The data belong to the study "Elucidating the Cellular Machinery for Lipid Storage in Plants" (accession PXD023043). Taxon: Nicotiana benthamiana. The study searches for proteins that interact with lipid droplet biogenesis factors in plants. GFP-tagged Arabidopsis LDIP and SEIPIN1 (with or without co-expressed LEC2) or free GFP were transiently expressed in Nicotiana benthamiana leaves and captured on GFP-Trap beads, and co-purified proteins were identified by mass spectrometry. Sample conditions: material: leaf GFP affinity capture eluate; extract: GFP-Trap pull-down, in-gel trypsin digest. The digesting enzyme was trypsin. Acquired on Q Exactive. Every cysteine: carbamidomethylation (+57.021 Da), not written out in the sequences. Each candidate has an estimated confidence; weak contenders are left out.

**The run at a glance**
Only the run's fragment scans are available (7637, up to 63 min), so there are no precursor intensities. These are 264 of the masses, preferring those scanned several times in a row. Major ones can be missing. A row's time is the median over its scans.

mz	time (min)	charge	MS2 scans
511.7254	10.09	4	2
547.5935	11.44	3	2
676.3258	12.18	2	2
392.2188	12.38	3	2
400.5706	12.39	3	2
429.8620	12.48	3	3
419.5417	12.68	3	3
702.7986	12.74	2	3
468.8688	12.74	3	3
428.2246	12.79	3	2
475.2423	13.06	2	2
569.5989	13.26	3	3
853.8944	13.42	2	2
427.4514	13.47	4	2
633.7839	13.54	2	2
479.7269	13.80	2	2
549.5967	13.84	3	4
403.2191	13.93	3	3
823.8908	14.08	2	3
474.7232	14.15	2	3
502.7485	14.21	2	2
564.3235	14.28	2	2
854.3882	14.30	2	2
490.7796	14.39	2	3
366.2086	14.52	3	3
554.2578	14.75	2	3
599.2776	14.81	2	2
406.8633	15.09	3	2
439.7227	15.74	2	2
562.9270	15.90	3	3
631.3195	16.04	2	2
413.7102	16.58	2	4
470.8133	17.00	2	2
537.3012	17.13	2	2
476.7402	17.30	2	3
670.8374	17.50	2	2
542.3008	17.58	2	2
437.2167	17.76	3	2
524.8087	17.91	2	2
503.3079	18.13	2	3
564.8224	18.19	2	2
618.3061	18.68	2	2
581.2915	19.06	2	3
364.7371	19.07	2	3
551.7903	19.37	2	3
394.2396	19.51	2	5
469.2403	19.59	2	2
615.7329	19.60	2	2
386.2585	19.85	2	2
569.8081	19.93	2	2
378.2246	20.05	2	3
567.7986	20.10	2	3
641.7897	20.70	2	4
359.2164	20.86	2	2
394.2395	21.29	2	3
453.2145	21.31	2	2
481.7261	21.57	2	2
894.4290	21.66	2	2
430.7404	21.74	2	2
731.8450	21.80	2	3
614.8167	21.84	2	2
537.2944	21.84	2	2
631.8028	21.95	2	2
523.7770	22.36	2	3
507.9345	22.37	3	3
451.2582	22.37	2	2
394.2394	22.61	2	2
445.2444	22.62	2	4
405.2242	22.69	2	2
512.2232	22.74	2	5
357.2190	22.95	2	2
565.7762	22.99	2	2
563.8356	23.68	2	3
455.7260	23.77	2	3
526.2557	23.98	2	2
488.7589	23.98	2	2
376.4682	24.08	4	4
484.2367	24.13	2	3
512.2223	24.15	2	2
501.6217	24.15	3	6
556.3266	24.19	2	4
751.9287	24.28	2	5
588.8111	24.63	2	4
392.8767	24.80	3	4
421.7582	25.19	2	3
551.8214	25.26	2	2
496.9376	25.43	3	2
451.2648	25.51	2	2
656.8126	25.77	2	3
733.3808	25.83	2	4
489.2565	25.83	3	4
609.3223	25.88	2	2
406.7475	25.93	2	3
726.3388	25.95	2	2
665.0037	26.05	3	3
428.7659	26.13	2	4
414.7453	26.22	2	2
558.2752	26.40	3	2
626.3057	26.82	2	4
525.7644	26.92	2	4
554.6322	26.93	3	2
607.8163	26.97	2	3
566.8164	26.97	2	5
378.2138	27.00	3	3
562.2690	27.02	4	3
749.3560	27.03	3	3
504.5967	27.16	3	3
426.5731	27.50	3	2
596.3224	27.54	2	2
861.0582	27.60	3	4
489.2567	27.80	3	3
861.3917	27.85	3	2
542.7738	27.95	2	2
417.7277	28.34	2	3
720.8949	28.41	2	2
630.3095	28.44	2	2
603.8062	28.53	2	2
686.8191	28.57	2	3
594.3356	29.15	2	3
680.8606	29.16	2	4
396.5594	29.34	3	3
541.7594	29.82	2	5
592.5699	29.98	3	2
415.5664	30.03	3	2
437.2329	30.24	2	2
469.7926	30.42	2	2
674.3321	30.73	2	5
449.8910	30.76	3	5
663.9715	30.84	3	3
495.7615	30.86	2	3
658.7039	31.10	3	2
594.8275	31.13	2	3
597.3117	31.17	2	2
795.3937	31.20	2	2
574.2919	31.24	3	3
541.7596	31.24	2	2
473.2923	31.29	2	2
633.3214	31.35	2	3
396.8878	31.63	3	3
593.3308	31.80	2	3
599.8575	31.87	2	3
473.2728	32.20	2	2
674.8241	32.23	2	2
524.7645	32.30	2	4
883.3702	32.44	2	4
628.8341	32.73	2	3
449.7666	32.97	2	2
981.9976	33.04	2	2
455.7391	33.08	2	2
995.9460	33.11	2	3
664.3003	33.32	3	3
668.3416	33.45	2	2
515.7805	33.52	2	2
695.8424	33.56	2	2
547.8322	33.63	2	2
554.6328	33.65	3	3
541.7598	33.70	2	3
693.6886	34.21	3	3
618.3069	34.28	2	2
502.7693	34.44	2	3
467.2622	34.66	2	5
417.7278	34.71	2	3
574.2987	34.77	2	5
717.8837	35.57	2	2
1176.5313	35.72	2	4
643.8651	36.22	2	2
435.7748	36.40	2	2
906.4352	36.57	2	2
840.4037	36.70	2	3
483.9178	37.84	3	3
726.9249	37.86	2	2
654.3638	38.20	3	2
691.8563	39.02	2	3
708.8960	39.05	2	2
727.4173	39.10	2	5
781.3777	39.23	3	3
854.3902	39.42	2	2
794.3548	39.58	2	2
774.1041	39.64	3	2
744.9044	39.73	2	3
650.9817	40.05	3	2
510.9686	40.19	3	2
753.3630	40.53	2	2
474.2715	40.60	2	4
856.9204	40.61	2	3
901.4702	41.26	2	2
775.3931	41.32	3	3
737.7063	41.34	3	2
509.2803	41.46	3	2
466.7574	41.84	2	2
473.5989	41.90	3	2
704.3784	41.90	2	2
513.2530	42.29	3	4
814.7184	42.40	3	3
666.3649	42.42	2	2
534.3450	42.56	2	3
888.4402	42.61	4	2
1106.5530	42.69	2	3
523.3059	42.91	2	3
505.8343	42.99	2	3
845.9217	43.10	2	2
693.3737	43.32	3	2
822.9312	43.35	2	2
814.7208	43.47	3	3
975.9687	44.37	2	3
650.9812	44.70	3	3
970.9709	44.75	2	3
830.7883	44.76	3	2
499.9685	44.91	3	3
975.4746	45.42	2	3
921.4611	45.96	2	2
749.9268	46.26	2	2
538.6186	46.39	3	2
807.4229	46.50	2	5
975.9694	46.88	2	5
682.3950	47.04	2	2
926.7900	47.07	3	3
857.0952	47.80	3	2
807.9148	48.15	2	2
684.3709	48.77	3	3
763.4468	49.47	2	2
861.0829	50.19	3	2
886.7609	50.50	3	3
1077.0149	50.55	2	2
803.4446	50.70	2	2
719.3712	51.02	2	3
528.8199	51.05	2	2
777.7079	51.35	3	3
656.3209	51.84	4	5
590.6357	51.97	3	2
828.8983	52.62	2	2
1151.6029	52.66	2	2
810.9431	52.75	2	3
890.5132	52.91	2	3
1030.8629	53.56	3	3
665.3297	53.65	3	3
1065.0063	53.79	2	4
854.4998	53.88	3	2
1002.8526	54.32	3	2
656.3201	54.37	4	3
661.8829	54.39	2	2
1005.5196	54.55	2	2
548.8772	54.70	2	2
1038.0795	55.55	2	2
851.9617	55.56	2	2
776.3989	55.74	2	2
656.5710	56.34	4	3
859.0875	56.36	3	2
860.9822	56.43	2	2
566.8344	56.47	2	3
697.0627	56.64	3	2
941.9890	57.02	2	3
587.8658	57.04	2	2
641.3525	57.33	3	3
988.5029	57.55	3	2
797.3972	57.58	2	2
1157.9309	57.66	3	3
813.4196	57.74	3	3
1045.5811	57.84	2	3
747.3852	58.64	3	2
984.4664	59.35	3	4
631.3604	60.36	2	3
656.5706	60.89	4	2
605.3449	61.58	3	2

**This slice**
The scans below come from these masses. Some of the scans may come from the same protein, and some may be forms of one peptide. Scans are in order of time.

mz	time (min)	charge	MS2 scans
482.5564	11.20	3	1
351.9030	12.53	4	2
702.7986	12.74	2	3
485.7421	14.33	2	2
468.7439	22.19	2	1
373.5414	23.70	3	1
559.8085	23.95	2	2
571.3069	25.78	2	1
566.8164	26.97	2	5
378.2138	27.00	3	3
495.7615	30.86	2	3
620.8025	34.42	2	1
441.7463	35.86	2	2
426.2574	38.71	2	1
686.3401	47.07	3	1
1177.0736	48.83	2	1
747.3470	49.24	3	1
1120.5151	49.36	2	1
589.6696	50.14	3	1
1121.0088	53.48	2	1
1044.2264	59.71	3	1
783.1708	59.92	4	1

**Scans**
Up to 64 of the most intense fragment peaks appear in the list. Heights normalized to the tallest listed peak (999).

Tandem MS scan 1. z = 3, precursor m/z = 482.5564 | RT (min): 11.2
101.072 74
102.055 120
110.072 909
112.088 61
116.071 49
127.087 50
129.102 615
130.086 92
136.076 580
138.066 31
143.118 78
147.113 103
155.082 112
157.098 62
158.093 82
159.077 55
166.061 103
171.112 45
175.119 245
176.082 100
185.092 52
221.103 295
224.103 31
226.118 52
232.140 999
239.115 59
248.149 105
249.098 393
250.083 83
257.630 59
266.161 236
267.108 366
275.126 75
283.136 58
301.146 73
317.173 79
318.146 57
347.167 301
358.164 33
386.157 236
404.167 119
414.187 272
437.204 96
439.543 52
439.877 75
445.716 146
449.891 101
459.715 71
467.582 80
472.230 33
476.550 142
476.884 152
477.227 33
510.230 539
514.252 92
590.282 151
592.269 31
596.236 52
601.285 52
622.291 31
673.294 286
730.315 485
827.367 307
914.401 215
Annotated peaks: 175.119 y1 +R, 232.140 y2 +G, 347.167 y3 +D, 510.230 y4 +Y, 673.294 y5 +Y, 730.315 y6 +G, 827.367 y7 +P, 414.187 y7(2+), 914.401 y8 +S, 590.282 y10(2+) +HK, 439.543 y11(3+) +H, 267.108 b2 +EH, 404.167 b3 +H, 158.093 y1-NH3, 249.098 b2-H2O, 386.157 b3-H2O, 514.252 b4-H2O, 257.630 b4-H2O(2+), 601.285 b5-H2O, 301.146 b5-H2O(2+), 459.715 b8-H2O(2+), 102.055 a1, 239.115 a2, 476.550 p-H2O(3+), 476.884 p-NH3(3+), 127.087 internal PG-CO, 155.082 internal PG, 157.098 internal SP-CO, 185.092 internal SP, 266.161 internal HK, 275.126 internal HH, 318.146 internal PGY, 596.236 internal PGYYD, 110.072 imm H, 112.088 imm R-NH3, 136.076 imm Y, 439.877 y11(3+)+i
Best match: EHHKSPGYYDGR (almost certain)

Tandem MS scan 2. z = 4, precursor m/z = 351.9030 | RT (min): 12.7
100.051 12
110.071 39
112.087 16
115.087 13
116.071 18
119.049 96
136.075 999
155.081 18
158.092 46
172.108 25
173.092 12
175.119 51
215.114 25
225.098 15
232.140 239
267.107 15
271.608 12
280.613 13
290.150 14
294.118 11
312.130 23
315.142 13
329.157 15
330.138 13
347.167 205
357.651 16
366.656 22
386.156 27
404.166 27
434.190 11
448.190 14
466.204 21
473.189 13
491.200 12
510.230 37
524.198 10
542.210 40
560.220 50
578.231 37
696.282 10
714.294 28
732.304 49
Annotated peaks: 175.119 y1 +R, 232.140 y2 +G, 347.167 y3 +D, 510.230 y4 +Y, 267.107 b2 +EH, 404.166 b3 +H, 491.200 b4 +S, 578.231 b5 +S, 732.304 b7 +PG, 366.656 b7(2+), 448.190 b8(2+) +Y, 158.092 y1-NH3, 215.114 y2-NH3, 329.157 y3-H2O, 330.138 y3-NH3, 386.156 b3-H2O, 473.189 b4-H2O, 560.220 b5-H2O, 280.613 b5-H2O(2+), 714.294 b7-H2O, 357.651 b7-H2O(2+), 155.081 internal PG, 225.098 internal HS, 294.118 internal HSS-H2O, 312.130 internal HSS, 110.071 imm H, 112.087 imm R-NH3, 136.075 imm Y
Best match: EHHSSPGYYDGR (almost certain)

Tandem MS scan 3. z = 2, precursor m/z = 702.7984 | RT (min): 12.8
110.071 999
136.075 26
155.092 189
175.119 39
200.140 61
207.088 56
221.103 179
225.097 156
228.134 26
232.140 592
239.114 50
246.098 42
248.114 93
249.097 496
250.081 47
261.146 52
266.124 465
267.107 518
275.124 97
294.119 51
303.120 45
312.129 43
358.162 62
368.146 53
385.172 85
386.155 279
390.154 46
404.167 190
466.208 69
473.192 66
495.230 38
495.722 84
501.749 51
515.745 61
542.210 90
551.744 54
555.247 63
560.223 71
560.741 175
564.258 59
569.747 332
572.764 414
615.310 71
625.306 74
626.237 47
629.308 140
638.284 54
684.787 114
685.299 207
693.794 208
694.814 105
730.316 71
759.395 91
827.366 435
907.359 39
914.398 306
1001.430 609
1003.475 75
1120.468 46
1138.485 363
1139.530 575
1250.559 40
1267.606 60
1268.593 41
Same neutral mass as scan 2, in a different charge state and at about the same time. The peaks in common include scan 2's b2, b3, y1 and y2.
Annotated peaks: 175.119 y1 +R, 232.140 y2 +G, 730.316 y6, 827.366 y7 +P, 914.398 y8 +S, 1001.430 y9 +S, 1138.485 y10 +H, 569.747 y10(2+), 638.284 y11(2+) +H, 267.107 b2 +EH, 404.167 b3 +H, 1120.468 y10-H2O, 560.741 y10-H2O(2+), 249.097 b2-H2O, 386.155 b3-H2O, 473.192 b4-H2O, 560.223 b5-H2O, 239.114 a2, 693.794 p-H2O(2+), 207.088 internal HS-H2O, 225.097 internal HS, 275.124 internal HH, 294.119 internal HSS-H2O, 312.129 internal HSS, 110.071 imm H, 136.075 imm Y
Best match: EHHSSPGYYDGR (almost certain)

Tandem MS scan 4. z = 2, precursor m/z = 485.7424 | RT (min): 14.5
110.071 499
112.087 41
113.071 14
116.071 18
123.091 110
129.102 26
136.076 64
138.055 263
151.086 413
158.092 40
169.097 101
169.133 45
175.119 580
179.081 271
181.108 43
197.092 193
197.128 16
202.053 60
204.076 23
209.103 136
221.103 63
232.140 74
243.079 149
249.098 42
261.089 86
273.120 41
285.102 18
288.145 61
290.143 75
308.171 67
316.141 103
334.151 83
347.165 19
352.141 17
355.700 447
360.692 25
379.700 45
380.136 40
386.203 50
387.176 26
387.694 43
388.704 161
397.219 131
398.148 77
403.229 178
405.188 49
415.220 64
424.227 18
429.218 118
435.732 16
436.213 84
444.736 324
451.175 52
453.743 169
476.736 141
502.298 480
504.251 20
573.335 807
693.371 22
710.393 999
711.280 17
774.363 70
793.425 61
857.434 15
Annotated peaks: no ion series assigned
Best match: unknown

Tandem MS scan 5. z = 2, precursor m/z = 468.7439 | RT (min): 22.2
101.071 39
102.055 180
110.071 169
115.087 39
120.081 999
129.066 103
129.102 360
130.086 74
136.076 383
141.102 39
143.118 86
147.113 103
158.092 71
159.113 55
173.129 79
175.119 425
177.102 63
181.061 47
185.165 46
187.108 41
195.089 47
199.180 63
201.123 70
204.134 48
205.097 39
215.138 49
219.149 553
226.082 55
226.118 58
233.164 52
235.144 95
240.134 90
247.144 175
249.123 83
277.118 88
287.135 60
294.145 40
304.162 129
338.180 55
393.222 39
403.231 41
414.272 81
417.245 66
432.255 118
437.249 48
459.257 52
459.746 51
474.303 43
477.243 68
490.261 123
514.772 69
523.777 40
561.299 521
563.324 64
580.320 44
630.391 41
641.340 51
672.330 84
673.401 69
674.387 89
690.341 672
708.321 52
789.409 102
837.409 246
Annotated peaks: 175.119 y1 +R, 304.162 y2 +E, 403.231 y3 +V, 490.261 y4 +S, 561.299 y5 +A, 690.341 y6 +E, 837.409 y7 +F, 247.144 b2 +VF, 158.092 y1-NH3, 287.135 y2-NH3, 672.330 y6-H2O, 219.149 a2, 159.113 internal SV-CO, 187.108 internal SV, 249.123 internal FE-CO, 277.118 internal FE, 102.055 imm E, 120.081 imm F
Best match: VFEASVER (almost certain)

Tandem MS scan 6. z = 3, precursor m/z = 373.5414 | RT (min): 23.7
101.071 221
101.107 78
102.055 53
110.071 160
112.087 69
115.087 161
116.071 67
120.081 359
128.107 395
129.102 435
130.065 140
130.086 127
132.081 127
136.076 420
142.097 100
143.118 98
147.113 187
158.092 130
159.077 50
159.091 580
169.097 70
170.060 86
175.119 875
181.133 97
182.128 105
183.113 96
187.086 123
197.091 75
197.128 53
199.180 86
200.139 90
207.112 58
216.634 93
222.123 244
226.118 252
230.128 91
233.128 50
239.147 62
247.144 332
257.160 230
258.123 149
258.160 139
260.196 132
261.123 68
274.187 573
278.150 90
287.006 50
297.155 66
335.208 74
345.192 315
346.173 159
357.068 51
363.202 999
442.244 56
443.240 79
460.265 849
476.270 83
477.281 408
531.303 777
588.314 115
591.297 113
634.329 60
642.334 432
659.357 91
Annotated peaks: 175.119 y1 +R, 274.187 y2 +V, 460.265 y3 +W, 531.303 y4 +A, 200.139 b2 +KA, 363.202 b3 +Y, 588.314 b5 +PQ, 158.092 y1-NH3, 257.160 y2-NH3, 443.240 y3-NH3, 222.123 y3-NH3(2+), 182.128 b2-H2O, 183.113 b2-NH3, 345.192 b3-H2O, 346.173 b3-NH3, 442.244 b4-H2O, 101.107 a1, 335.208 a3, 226.118 internal PQ, 230.128 internal AW-CO, 233.128 internal YP-CO, 258.123 internal AW, 261.123 internal YP, 297.155 internal PQA, 101.071 imm Q, 112.087 imm R-NH3, 136.076 imm Y, 159.091 imm W
Best match: KAYPQAWVR (almost certain)

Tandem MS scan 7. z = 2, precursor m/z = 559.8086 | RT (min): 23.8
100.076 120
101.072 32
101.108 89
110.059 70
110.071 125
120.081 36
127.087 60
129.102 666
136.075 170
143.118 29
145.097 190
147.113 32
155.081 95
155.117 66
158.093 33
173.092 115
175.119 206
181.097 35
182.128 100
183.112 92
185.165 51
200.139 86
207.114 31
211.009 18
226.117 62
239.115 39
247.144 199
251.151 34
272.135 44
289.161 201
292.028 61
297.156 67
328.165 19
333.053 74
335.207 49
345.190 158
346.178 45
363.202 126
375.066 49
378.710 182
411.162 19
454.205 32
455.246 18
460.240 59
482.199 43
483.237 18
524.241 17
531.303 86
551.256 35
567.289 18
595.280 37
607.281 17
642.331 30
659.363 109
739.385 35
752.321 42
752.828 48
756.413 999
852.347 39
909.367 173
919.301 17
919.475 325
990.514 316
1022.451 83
The same neutral mass as scan 6, in a different charge state and at about the same time. Shared peaks include scan 6's b2, b3, y1 and y4.
Annotated peaks: 175.119 y1 +R, 531.303 y4 +AWV, 756.413 y6 +PQ, 378.710 y6(2+), 919.475 y7 +Y, 460.240 y7(2+), 990.514 y8 +A, 200.139 b2 +KA, 363.202 b3 +Y, 158.093 y1-NH3, 739.385 y6-NH3, 182.128 b2-H2O, 183.112 b2-NH3, 345.190 b3-H2O, 346.178 b3-NH3, 101.108 a1, 335.207 a3, 226.117 internal PQ, 297.156 internal PQA, 483.237 internal PQAW, 101.072 imm Q, 136.075 imm Y
Best match: KAYPQAWVR (almost certain)

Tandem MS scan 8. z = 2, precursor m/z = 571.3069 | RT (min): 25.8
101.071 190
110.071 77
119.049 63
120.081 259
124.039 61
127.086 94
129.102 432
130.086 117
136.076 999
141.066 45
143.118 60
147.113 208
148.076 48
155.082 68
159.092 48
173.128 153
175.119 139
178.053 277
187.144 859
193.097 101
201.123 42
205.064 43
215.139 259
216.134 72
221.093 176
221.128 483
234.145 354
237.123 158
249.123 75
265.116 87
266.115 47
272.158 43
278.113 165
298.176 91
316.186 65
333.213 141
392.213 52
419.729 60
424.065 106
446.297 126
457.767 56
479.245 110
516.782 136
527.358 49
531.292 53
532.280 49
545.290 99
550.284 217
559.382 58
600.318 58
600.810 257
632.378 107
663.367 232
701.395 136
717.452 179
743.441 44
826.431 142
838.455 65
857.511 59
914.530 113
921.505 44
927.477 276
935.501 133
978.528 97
Annotated peaks: no ion series assigned
Best match: none found

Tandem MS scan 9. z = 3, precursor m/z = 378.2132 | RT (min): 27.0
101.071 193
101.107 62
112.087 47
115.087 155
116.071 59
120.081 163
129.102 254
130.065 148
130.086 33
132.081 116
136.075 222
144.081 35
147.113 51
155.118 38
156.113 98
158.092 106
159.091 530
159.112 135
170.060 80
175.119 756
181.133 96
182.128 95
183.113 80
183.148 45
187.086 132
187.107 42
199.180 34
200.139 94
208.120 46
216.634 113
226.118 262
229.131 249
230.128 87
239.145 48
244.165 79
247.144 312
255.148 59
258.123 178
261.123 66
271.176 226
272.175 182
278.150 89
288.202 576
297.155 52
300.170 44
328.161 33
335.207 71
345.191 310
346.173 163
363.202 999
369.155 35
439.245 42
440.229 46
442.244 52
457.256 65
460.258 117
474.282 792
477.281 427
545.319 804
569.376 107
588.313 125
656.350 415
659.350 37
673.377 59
Annotated peaks: 175.119 y1 +R, 288.202 y2 +I, 474.282 y3 +W, 545.319 y4 +A, 673.377 y5 +Q, 200.139 b2 +KA, 363.202 b3 +Y, 460.258 b4 +P, 588.313 b5 +Q, 659.350 b6 +A, 158.092 y1-NH3, 271.176 y2-NH3, 457.256 y3-NH3, 229.131 y3-NH3(2+), 656.350 y5-NH3, 182.128 b2-H2O, 183.113 b2-NH3, 345.191 b3-H2O, 346.173 b3-NH3, 442.244 b4-H2O, 101.107 a1, 335.207 a3, 226.118 internal PQ, 230.128 internal AW-CO, 258.123 internal AW, 261.123 internal YP, 272.175 internal WI-CO, 297.155 internal PQA, 300.170 internal WI, 101.071 imm Q, 112.087 imm R-NH3, 136.075 imm Y, 159.091 imm W
Best match: KAYPQAWIR (almost certain)

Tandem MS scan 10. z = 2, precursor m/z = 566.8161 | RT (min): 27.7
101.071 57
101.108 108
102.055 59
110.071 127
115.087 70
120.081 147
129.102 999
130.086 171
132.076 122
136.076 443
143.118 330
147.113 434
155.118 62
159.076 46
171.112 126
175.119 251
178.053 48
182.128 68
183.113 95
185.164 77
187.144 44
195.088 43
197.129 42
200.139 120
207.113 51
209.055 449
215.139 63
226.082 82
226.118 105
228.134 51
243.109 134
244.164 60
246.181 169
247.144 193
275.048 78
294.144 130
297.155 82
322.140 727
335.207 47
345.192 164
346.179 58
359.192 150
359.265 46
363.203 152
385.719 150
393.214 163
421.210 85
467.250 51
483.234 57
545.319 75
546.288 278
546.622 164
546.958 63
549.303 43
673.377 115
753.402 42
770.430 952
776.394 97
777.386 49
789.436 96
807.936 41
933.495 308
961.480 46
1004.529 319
Same neutral mass as scan 9, at another charge. The peaks in common include scan 9's b2, b3, y1, y4 and y5.
Annotated peaks: 175.119 y1 +R, 545.319 y4 +AWI, 673.377 y5 +Q, 770.430 y6 +P, 385.719 y6(2+), 933.495 y7 +Y, 467.250 y7(2+), 1004.529 y8 +A, 200.139 b2 +KA, 363.203 b3 +Y, 753.402 y6-NH3, 182.128 b2-H2O, 183.113 b2-NH3, 345.192 b3-H2O, 346.179 b3-NH3, 101.108 a1, 335.207 a3, 297.155 internal PQA, 483.234 internal PQAW, 101.071 imm Q, 136.076 imm Y
Best match: KAYPQAWIR (almost certain)

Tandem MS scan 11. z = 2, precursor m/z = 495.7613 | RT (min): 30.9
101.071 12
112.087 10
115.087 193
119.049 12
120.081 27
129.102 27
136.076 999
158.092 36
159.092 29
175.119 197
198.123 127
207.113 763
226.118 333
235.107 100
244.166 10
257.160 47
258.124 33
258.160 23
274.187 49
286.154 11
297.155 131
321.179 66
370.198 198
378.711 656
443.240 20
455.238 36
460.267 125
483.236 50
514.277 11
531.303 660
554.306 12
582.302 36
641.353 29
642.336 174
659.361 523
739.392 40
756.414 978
Relative to scan 6, the neutral mass is about 128.09 Da lighter. Shared peaks include scan 6's y1, y2, y3 and y4. Shifted by that mass: that scan's b3 to 235.107 (b2 here).
Annotated peaks: 175.119 y1 +R, 274.187 y2 +V, 460.267 y3 +W, 531.303 y4 +A, 659.361 y5 +Q, 756.414 y6 +P, 378.711 y6(2+), 235.107 b2 +AY, 158.092 y1-NH3, 257.160 y2-NH3, 443.240 y3-NH3, 514.277 y4-NH3, 642.336 y5-NH3, 739.392 y6-NH3, 370.198 y6-NH3(2+), 207.113 a2, 198.123 internal PQ-CO, 226.118 internal PQ, 258.124 internal AW, 258.160 internal WV-CO, 286.154 internal WV, 297.155 internal PQA, 483.236 internal PQAW, 582.302 internal PQAWV, 101.071 imm Q, 112.087 imm R-NH3, 136.076 imm Y, 159.092 imm W
Best match: AYPQAWVR (almost certain)

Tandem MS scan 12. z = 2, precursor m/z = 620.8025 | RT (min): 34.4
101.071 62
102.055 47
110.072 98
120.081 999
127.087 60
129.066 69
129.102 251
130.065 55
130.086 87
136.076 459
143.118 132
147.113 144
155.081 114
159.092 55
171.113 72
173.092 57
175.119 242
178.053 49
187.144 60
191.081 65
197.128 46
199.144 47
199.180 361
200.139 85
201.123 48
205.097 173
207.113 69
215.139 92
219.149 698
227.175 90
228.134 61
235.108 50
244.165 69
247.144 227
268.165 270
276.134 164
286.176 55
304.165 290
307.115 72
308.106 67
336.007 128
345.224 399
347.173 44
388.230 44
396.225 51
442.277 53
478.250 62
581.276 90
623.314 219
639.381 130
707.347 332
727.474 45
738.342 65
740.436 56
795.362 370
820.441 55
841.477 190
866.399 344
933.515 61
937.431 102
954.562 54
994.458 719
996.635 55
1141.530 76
Annotated peaks: 175.119 y1 +R, 345.224 y3 +GI, 623.314 y5 +YD, 738.342 y6 +D, 795.362 y7 +G, 866.399 y8 +A, 937.431 y9 +A, 994.458 y10 +G, 1141.530 y11 +F, 247.144 b2 +VF, 304.165 b3 +G, 219.149 a2, 101.071 internal GA-CO, 129.066 internal GA, 143.118 internal GI-CO, 171.113 internal GI, 205.097 internal FG, 276.134 internal FGA, 347.173 internal FGAA, 120.081 imm F, 136.076 imm Y
Best match: VFGAAGDYDGIR (almost certain)

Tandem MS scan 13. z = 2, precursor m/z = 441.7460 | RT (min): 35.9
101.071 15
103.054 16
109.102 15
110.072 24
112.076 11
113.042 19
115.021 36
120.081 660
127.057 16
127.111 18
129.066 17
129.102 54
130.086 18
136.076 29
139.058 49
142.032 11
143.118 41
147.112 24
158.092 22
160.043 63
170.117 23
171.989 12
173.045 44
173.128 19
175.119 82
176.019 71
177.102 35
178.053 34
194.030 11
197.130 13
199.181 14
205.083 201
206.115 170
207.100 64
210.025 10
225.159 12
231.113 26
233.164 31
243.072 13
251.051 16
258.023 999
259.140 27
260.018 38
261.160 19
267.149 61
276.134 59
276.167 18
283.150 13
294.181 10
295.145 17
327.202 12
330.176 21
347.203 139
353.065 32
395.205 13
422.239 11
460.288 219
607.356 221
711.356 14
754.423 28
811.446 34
Annotated peaks: 175.119 y1 +R, 276.167 y2 +T, 347.203 y3 +A, 460.288 y4 +I, 607.356 y5 +F, 754.423 y6 +F, 811.446 y7 +G, 129.066 b2 +AG, 276.134 b3 +F, 158.092 y1-NH3, 259.140 y2-NH3, 330.176 y3-NH3, 101.071 a2, 120.081 imm F
Best match: AGFFIATR (almost certain)

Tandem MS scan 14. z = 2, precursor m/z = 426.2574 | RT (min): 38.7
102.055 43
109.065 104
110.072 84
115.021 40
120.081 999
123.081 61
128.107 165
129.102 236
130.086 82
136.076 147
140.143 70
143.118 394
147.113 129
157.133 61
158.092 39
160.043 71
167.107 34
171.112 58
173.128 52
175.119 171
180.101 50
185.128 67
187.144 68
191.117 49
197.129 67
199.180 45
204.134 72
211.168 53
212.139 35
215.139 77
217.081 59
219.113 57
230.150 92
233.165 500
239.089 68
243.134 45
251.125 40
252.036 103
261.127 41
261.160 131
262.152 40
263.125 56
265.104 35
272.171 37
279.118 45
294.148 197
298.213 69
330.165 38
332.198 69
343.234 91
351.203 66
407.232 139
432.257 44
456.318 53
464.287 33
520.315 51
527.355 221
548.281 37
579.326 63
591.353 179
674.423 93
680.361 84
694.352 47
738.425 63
Annotated peaks: 147.113 y1 +K, 294.148 y2 +M[Oxidation], 407.232 y3 +L, 520.315 y4 +I, 591.353 y5 +A, 738.425 y6 +F, 261.160 b2 +LF, 332.198 b3 +A, 129.102 y1-H2O, 130.086 y1-NH3, 230.150 y2-CH4SO, 343.234 y3-CH4SO, 456.318 y4-CH4SO, 527.355 y5-CH4SO, 674.423 y6-CH4SO, 233.165 a2, 298.213 internal AIL, 120.081 imm F
Best match: LFAILM[Oxidation]K (almost certain)

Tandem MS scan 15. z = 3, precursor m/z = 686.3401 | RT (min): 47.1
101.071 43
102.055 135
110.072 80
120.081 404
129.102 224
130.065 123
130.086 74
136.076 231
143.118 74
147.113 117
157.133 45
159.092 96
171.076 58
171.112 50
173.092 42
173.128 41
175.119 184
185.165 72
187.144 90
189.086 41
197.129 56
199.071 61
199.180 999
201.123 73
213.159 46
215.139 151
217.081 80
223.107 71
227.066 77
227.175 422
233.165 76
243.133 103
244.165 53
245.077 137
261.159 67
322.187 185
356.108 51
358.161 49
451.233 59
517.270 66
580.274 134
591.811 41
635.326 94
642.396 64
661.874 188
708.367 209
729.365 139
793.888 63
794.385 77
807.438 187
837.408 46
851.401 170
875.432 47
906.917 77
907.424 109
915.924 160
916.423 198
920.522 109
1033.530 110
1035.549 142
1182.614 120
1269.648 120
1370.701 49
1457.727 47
Annotated peaks: 175.119 y1 +R, 322.187 y2 +F, 451.233 y3 +E, 580.274 y4 +E, 708.367 y5 +K, 807.438 y6 +V, 920.522 y7 +I, 1035.549 y8 +D, 1182.614 y9 +F, 591.811 y9(2+), 1269.648 y10 +S, 635.326 y10(2+), 1370.701 y11 +T, 1457.727 y12 +S, 729.365 y12(2+), 793.888 y13(2+) +E, 851.401 y14(2+) +D, 915.924 y15(2+) +E, 227.175 b2 +LL, 906.917 y15-H2O(2+), 199.180 a2, 171.076 internal ST-H2O, 185.165 internal IV-CO, 189.086 internal ST, 199.071 internal ES-H2O, 213.159 internal IV, 215.139 internal LE-CO, 217.081 internal ES, 227.066 internal ED-H2O, 243.133 internal LE, 245.077 internal ED, 358.161 internal LED, 102.055 imm E, 120.081 imm F, 794.385 y13(2+)+i, 907.424 y15-H2O(2+)+i, 916.423 y15(2+)+i
Best match: LLEDESTSFDIVKEEFR (almost certain)

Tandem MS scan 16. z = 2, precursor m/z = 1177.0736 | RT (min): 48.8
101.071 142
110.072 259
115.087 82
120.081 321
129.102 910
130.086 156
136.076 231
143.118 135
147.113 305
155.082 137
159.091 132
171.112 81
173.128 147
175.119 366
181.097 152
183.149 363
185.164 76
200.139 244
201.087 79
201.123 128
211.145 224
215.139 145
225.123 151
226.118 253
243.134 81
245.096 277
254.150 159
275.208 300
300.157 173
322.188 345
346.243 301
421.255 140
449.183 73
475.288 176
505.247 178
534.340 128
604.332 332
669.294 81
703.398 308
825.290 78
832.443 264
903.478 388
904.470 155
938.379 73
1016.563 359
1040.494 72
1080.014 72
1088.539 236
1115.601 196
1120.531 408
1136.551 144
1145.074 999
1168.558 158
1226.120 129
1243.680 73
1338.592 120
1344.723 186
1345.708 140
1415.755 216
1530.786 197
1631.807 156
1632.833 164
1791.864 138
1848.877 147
Annotated peaks: 147.113 y1 +K, 275.208 y2 +K, 346.243 y3 +A, 475.288 y4 +E, 604.332 y5 +E, 703.398 y6 +V, 832.443 y7 +E, 903.478 y8 +A, 1016.563 y9 +L, 1243.680 y11 +QV, 1344.723 y12 +T, 1415.755 y13 +A, 1530.786 y14 +D, 1791.864 y16 +CT, 1848.877 y17 +G, 1120.531 y20(2+) +PM[Oxidation]F, 211.145 b2 +LP, 505.247 b4 +M[Oxidation]F, 938.379 b8, 129.102 y1-H2O, 130.086 y1-NH3, 1088.539 y20-CH4SO(2+), 183.149 a2, 1145.074 p-CH4SO(2+), 1168.558 p-NH3(2+), 200.139 internal AK, 201.087 internal AE, 245.096 internal PM[Oxidation], 300.157 internal AEV, 449.183 internal PM[Oxidation]FG, 101.071 imm Q, 120.081 imm F
Best match: LPM[Oxidation]FGCTDATQVLAEVEEAKK (almost certain)

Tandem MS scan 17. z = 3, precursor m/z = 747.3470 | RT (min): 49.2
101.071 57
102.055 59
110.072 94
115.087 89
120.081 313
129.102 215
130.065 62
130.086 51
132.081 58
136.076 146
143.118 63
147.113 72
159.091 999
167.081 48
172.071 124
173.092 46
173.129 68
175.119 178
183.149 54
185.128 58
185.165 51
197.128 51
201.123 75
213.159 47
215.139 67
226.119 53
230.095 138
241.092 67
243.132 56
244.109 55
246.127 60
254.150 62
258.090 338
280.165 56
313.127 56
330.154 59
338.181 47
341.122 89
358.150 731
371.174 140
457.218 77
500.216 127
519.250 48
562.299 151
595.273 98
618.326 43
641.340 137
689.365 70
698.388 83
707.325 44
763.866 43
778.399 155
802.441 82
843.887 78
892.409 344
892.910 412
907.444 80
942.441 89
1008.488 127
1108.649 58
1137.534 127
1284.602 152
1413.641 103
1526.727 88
Annotated peaks: 175.119 y1 +R, 338.181 y2 +Y, 641.340 y5 +GFV, 778.399 y6 +H, 907.444 y7 +E, 1008.488 y8 +T, 1137.534 y9 +E, 1284.602 y10 +F, 1413.641 y11 +E, 707.325 y11(2+), 1526.727 y12 +L, 763.866 y12(2+), 843.887 y13(2+) +C, 892.409 y14(2+) +P, 172.071 b2 +NG, 358.150 b3 +W, 457.218 b4 +V, 341.122 b3-NH3, 330.154 a3, 197.128 internal VP, 215.139 internal LE-CO, 230.095 internal PC-CO, 243.132 internal LE, 244.109 internal GW, 258.090 internal PC, 371.174 internal PCL, 500.216 internal PCLE, 102.055 imm E, 110.072 imm H, 120.081 imm F, 136.076 imm Y, 159.091 imm W, 892.910 y14(2+)+i
Best match: NGWVPCLEFETEHGFVYR (almost certain)

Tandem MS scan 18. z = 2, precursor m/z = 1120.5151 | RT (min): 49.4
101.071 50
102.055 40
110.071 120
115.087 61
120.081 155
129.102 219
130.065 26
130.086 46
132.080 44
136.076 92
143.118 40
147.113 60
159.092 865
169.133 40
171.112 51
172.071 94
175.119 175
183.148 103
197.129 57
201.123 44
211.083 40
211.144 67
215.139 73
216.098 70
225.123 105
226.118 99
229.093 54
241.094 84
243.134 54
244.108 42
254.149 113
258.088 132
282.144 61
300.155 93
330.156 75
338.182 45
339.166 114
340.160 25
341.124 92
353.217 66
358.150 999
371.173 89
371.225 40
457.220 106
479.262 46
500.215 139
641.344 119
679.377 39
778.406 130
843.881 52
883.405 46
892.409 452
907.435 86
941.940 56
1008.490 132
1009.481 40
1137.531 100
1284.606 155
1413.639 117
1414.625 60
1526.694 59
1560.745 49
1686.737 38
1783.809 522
Same neutral mass as scan 17, at another charge and at about the same time. Shared peaks include scan 17's y6, y7, y8, y9, y10, y11, y13(2+) and y14(2+).
Annotated peaks: 175.119 y1 +R, 338.182 y2 +Y, 641.344 y5 +GFV, 778.406 y6 +H, 907.435 y7 +E, 1008.490 y8 +T, 1137.531 y9 +E, 1284.606 y10 +F, 1413.639 y11 +E, 1686.737 y13 +CL, 843.881 y13(2+), 1783.809 y14 +P, 892.409 y14(2+), 941.940 y15(2+) +V, 172.071 b2 +NG, 358.150 b3 +W, 457.220 b4 +V, 883.405 y14-H2O(2+), 341.124 b3-NH3, 330.156 a3, 169.133 internal VP-CO, 197.129 internal VP, 215.139 internal LE-CO, 225.123 internal LE-H2O, 243.134 internal LE, 244.108 internal GW, 258.088 internal PC, 371.173 internal PCL, 500.215 internal PCLE, 102.055 imm E, 110.071 imm H, 120.081 imm F, 136.076 imm Y, 159.092 imm W
Best match: NGWVPCLEFETEHGFVYR (almost certain)

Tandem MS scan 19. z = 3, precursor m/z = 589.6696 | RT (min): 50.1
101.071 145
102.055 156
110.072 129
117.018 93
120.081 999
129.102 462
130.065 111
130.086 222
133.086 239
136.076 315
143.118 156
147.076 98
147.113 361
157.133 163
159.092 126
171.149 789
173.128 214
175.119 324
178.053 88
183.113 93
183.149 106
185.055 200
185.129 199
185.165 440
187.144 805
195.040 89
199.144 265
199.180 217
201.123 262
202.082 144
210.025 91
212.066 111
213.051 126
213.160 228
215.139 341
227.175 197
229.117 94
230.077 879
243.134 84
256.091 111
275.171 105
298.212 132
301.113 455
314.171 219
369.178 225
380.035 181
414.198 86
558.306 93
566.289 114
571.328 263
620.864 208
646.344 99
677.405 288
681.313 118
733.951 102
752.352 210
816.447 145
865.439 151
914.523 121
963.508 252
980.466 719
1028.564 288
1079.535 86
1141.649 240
Annotated peaks: 147.113 y1 +K, 275.171 y2 +Q, 558.306 y4 +PW, 914.523 y7 +SLR, 1028.564 y8 +N, 1141.649 y9 +L, 571.328 y9(2+), 620.864 y10(2+) +V, 677.405 y11(2+) +L, 733.951 y12(2+) +L, 230.077 b2 +DN, 301.113 b3 +A, 414.198 b4 +L, 129.102 y1-H2O, 130.086 y1-NH3, 212.066 b2-H2O, 213.051 b2-NH3, 202.082 a2, 298.212 internal ALL, 101.071 imm Q, 159.092 imm W
Best match: DNALLVLNSLRPWQK (almost certain)

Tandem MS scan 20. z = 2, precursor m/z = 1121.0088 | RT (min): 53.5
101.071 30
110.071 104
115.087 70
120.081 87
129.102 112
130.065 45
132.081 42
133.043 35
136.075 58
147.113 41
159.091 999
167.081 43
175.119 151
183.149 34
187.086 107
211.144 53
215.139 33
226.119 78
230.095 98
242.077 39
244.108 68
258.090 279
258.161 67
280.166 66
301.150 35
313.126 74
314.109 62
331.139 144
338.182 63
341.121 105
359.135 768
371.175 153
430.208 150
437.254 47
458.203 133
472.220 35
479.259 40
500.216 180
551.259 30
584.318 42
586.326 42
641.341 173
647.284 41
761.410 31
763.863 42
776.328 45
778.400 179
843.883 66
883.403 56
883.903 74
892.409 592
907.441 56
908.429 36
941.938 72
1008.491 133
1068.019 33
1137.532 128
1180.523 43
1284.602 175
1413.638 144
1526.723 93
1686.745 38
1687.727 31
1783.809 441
Against scan 17, this peptide measures about 0.98 Da heavier. Shared peaks include that scan's y8, y9, y10, y11, y12, y12(2+), y13(2+) and y14(2+). Shifted by that mass: that scan's b3 to 359.135, b4 to 458.203.
Annotated peaks: 175.119 y1 +R, 338.182 y2 +Y, 437.254 y3 +V, 584.318 y4 +F, 641.341 y5 +G, 778.400 y6 +H, 907.441 y7 +E, 1008.491 y8 +T, 1137.532 y9 +E, 1284.602 y10 +F, 1413.638 y11 +E, 1526.723 y12 +L, 763.863 y12(2+), 1686.745 y13 +C, 843.883 y13(2+), 1783.809 y14 +P, 892.409 y14(2+), 941.938 y15(2+) +V, 359.135 b3 +N[Deamidated]GW, 458.203 b4 +V, 883.403 y14-H2O(2+), 883.903 y14-NH3(2+), 341.121 b3-H2O, 331.139 a3, 430.208 a4, 230.095 internal PC-CO, 244.108 internal GW, 258.090 internal PC, 371.175 internal PCL, 500.216 internal PCLE, 647.284 internal PCLEF, 776.328 internal PCLEFE, 110.071 imm H, 120.081 imm F, 133.043 imm C(cam), 136.075 imm Y, 159.091 imm W
Best match: N[Deamidated]GWVPCLEFETEHGFVYR (highly likely)

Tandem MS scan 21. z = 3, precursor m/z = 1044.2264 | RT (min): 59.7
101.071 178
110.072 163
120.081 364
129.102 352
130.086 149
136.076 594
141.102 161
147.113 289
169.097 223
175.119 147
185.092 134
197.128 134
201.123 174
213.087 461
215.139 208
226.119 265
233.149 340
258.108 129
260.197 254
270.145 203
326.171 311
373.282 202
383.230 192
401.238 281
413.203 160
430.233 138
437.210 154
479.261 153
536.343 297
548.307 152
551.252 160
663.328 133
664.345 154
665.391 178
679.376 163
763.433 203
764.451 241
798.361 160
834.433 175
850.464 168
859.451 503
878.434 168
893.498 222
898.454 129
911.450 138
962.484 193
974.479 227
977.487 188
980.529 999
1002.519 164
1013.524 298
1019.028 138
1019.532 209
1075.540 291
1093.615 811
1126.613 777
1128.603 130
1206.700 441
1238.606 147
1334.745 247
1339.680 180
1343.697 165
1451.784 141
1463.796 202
Annotated peaks: 147.113 y1 +K, 260.197 y2 +L, 373.282 y3 +L, 536.343 y4 +Y, 665.391 y5 +E, 764.451 y6 +V, 893.498 y7 +E, 980.529 y8 +S, 1093.615 y9 +L, 1206.700 y10 +L, 1334.745 y11 +Q, 1463.796 y12 +E, 1002.519 y17(2+), 129.102 b2(2+) +KK, 763.433 b6, 850.464 b7 +S, 1013.524 b8 +Y, 1126.613 b9 +L, 1451.784 b12 +PDL, 898.454 b15(2+) +SQE, 962.484 b16(2+) +Q, 1019.028 b17(2+) +L, 130.086 y1-NH3, 185.092 internal PD-CO, 197.128 internal TL-H2O, 201.123 internal LS, 213.087 internal PD, 215.139 internal TL, 258.108 internal QE, 326.171 internal LPD, 413.203 internal PDLS, 101.071 imm Q, 136.076 imm Y, 1019.532 b17(2+)+i
Best match: KKYETLSYLPDLSQEQLLSEVEYLLK selected as M+1 (almost certain)

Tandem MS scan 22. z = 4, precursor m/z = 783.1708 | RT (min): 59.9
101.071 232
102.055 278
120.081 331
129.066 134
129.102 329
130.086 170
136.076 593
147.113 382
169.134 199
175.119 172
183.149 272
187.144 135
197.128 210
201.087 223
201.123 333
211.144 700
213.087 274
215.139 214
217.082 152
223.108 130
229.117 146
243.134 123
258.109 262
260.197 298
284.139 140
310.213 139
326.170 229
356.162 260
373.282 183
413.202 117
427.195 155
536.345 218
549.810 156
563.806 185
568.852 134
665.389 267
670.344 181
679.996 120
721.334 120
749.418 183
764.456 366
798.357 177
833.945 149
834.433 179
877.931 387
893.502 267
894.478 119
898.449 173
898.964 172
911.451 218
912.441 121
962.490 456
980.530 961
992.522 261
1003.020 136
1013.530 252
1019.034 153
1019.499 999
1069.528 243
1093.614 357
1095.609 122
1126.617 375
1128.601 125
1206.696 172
Annotated peaks: 147.113 y1 +K, 260.197 y2 +L, 373.282 y3 +L, 187.144 y3(2+), 536.345 y4 +Y, 665.389 y5 +E, 764.456 y6 +V, 893.502 y7 +E, 980.530 y8 +S, 1093.614 y9 +L, 1206.696 y10 +L, 129.102 b2(2+) +KK, 1013.530 b8, 1126.617 b9 +L, 563.806 b9(2+), 833.945 b14(2+), 962.490 b16(2+) +EQ, 1019.034 b17(2+) +L, 130.086 y1-NH3, 183.149 internal LP-CO, 197.128 internal TL-H2O, 201.123 internal LS, 211.144 internal LP, 213.087 internal PD, 215.139 internal TL, 217.082 internal SE, 229.117 internal DL, 258.109 internal QE, 326.170 internal LPD, 413.202 internal PDLS, 101.071 imm Q, 102.055 imm E, 136.076 imm Y
Best match: KKYETLSYLPDLSQEQLLSEVEYLLK (almost certain)

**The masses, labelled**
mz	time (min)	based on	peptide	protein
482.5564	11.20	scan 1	EHHKSPGYYDGR	a variant or close relative of RBCS1
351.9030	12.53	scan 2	EHHSSPGYYDGR	a variant or close relative of RBCS1
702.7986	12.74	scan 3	EHHSSPGYYDGR	a variant or close relative of RBCS1
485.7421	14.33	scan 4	unlabelled	-
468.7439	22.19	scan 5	VFEASVER	Pentatricopeptide repeat-containing protein At5g46580, chloroplastic (A0A1U7XHB9)
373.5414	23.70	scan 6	KAYPQAWVR	a variant or close relative of RBCS1
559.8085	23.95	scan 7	KAYPQAWVR	a variant or close relative of RBCS1
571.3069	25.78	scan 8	unlabelled	-
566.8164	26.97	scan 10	KAYPQAWIR	RBCS1 (or a close relative)
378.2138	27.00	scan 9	KAYPQAWIR	RBCS1 (or a close relative)
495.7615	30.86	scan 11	AYPQAWVR	a variant or close relative of RBCS1
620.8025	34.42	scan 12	VFGAAGDYDGIR	Pentatricopeptide repeat-containing protein At5g46580, chloroplastic (A0A1U7XHB9)
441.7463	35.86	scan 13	AGFFIATR	Pentatricopeptide repeat-containing protein At5g46580, chloroplastic (A0A1U7XHB9)
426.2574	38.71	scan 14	LFAILM[Oxidation]K	Importin-5 (A0A1U7XKF3)
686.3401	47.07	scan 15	LLEDESTSFDIVKEEFR	Pentatricopeptide repeat-containing protein At5g46580, chloroplastic (A0A1U7XHB9)
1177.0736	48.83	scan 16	LPM[Oxidation]FGCTDATQVLAEVEEAKK	RBCS1 (or a close relative)
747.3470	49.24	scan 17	NGWVPCLEFETEHGFVYR	RBCS1 (or a close relative)
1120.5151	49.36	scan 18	NGWVPCLEFETEHGFVYR	RBCS1 (or a close relative)
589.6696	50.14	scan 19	DNALLVLNSLRPWQK	Pentatricopeptide repeat-containing protein At5g46580, chloroplastic (A0A1U7XHB9)
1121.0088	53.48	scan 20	N[Deamidated]GWVPCLEFETEHGFVYR	RBCS1 (or a close relative)
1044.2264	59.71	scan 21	KKYETLSYLPDLSQEQLLSEVEYLLK selected as M+1	RBCS1
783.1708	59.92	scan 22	KKYETLSYLPDLSQEQLLSEVEYLLK	RBCS1

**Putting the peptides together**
- Scans 1, 2, 3, 6, 7, 9, 10, 11, 16, 17, 18, 20, 21 and 22: 8 peptides of Ribulose bisphosphate carboxylase small subunit, chloroplastic 1 (RBCS1, P69250, Nicotiana sylvestris) or of its close relatives.
- Scans 5, 12, 13, 15 and 19: 5 peptides of Pentatricopeptide repeat-containing protein At5g46580, chloroplastic (LOC104234065, A0A1U7XHB9, Nicotiana sylvestris). These scans cover residues 153-167, 299-310, 488-495, 539-555 and 684-691 of its 706 residues.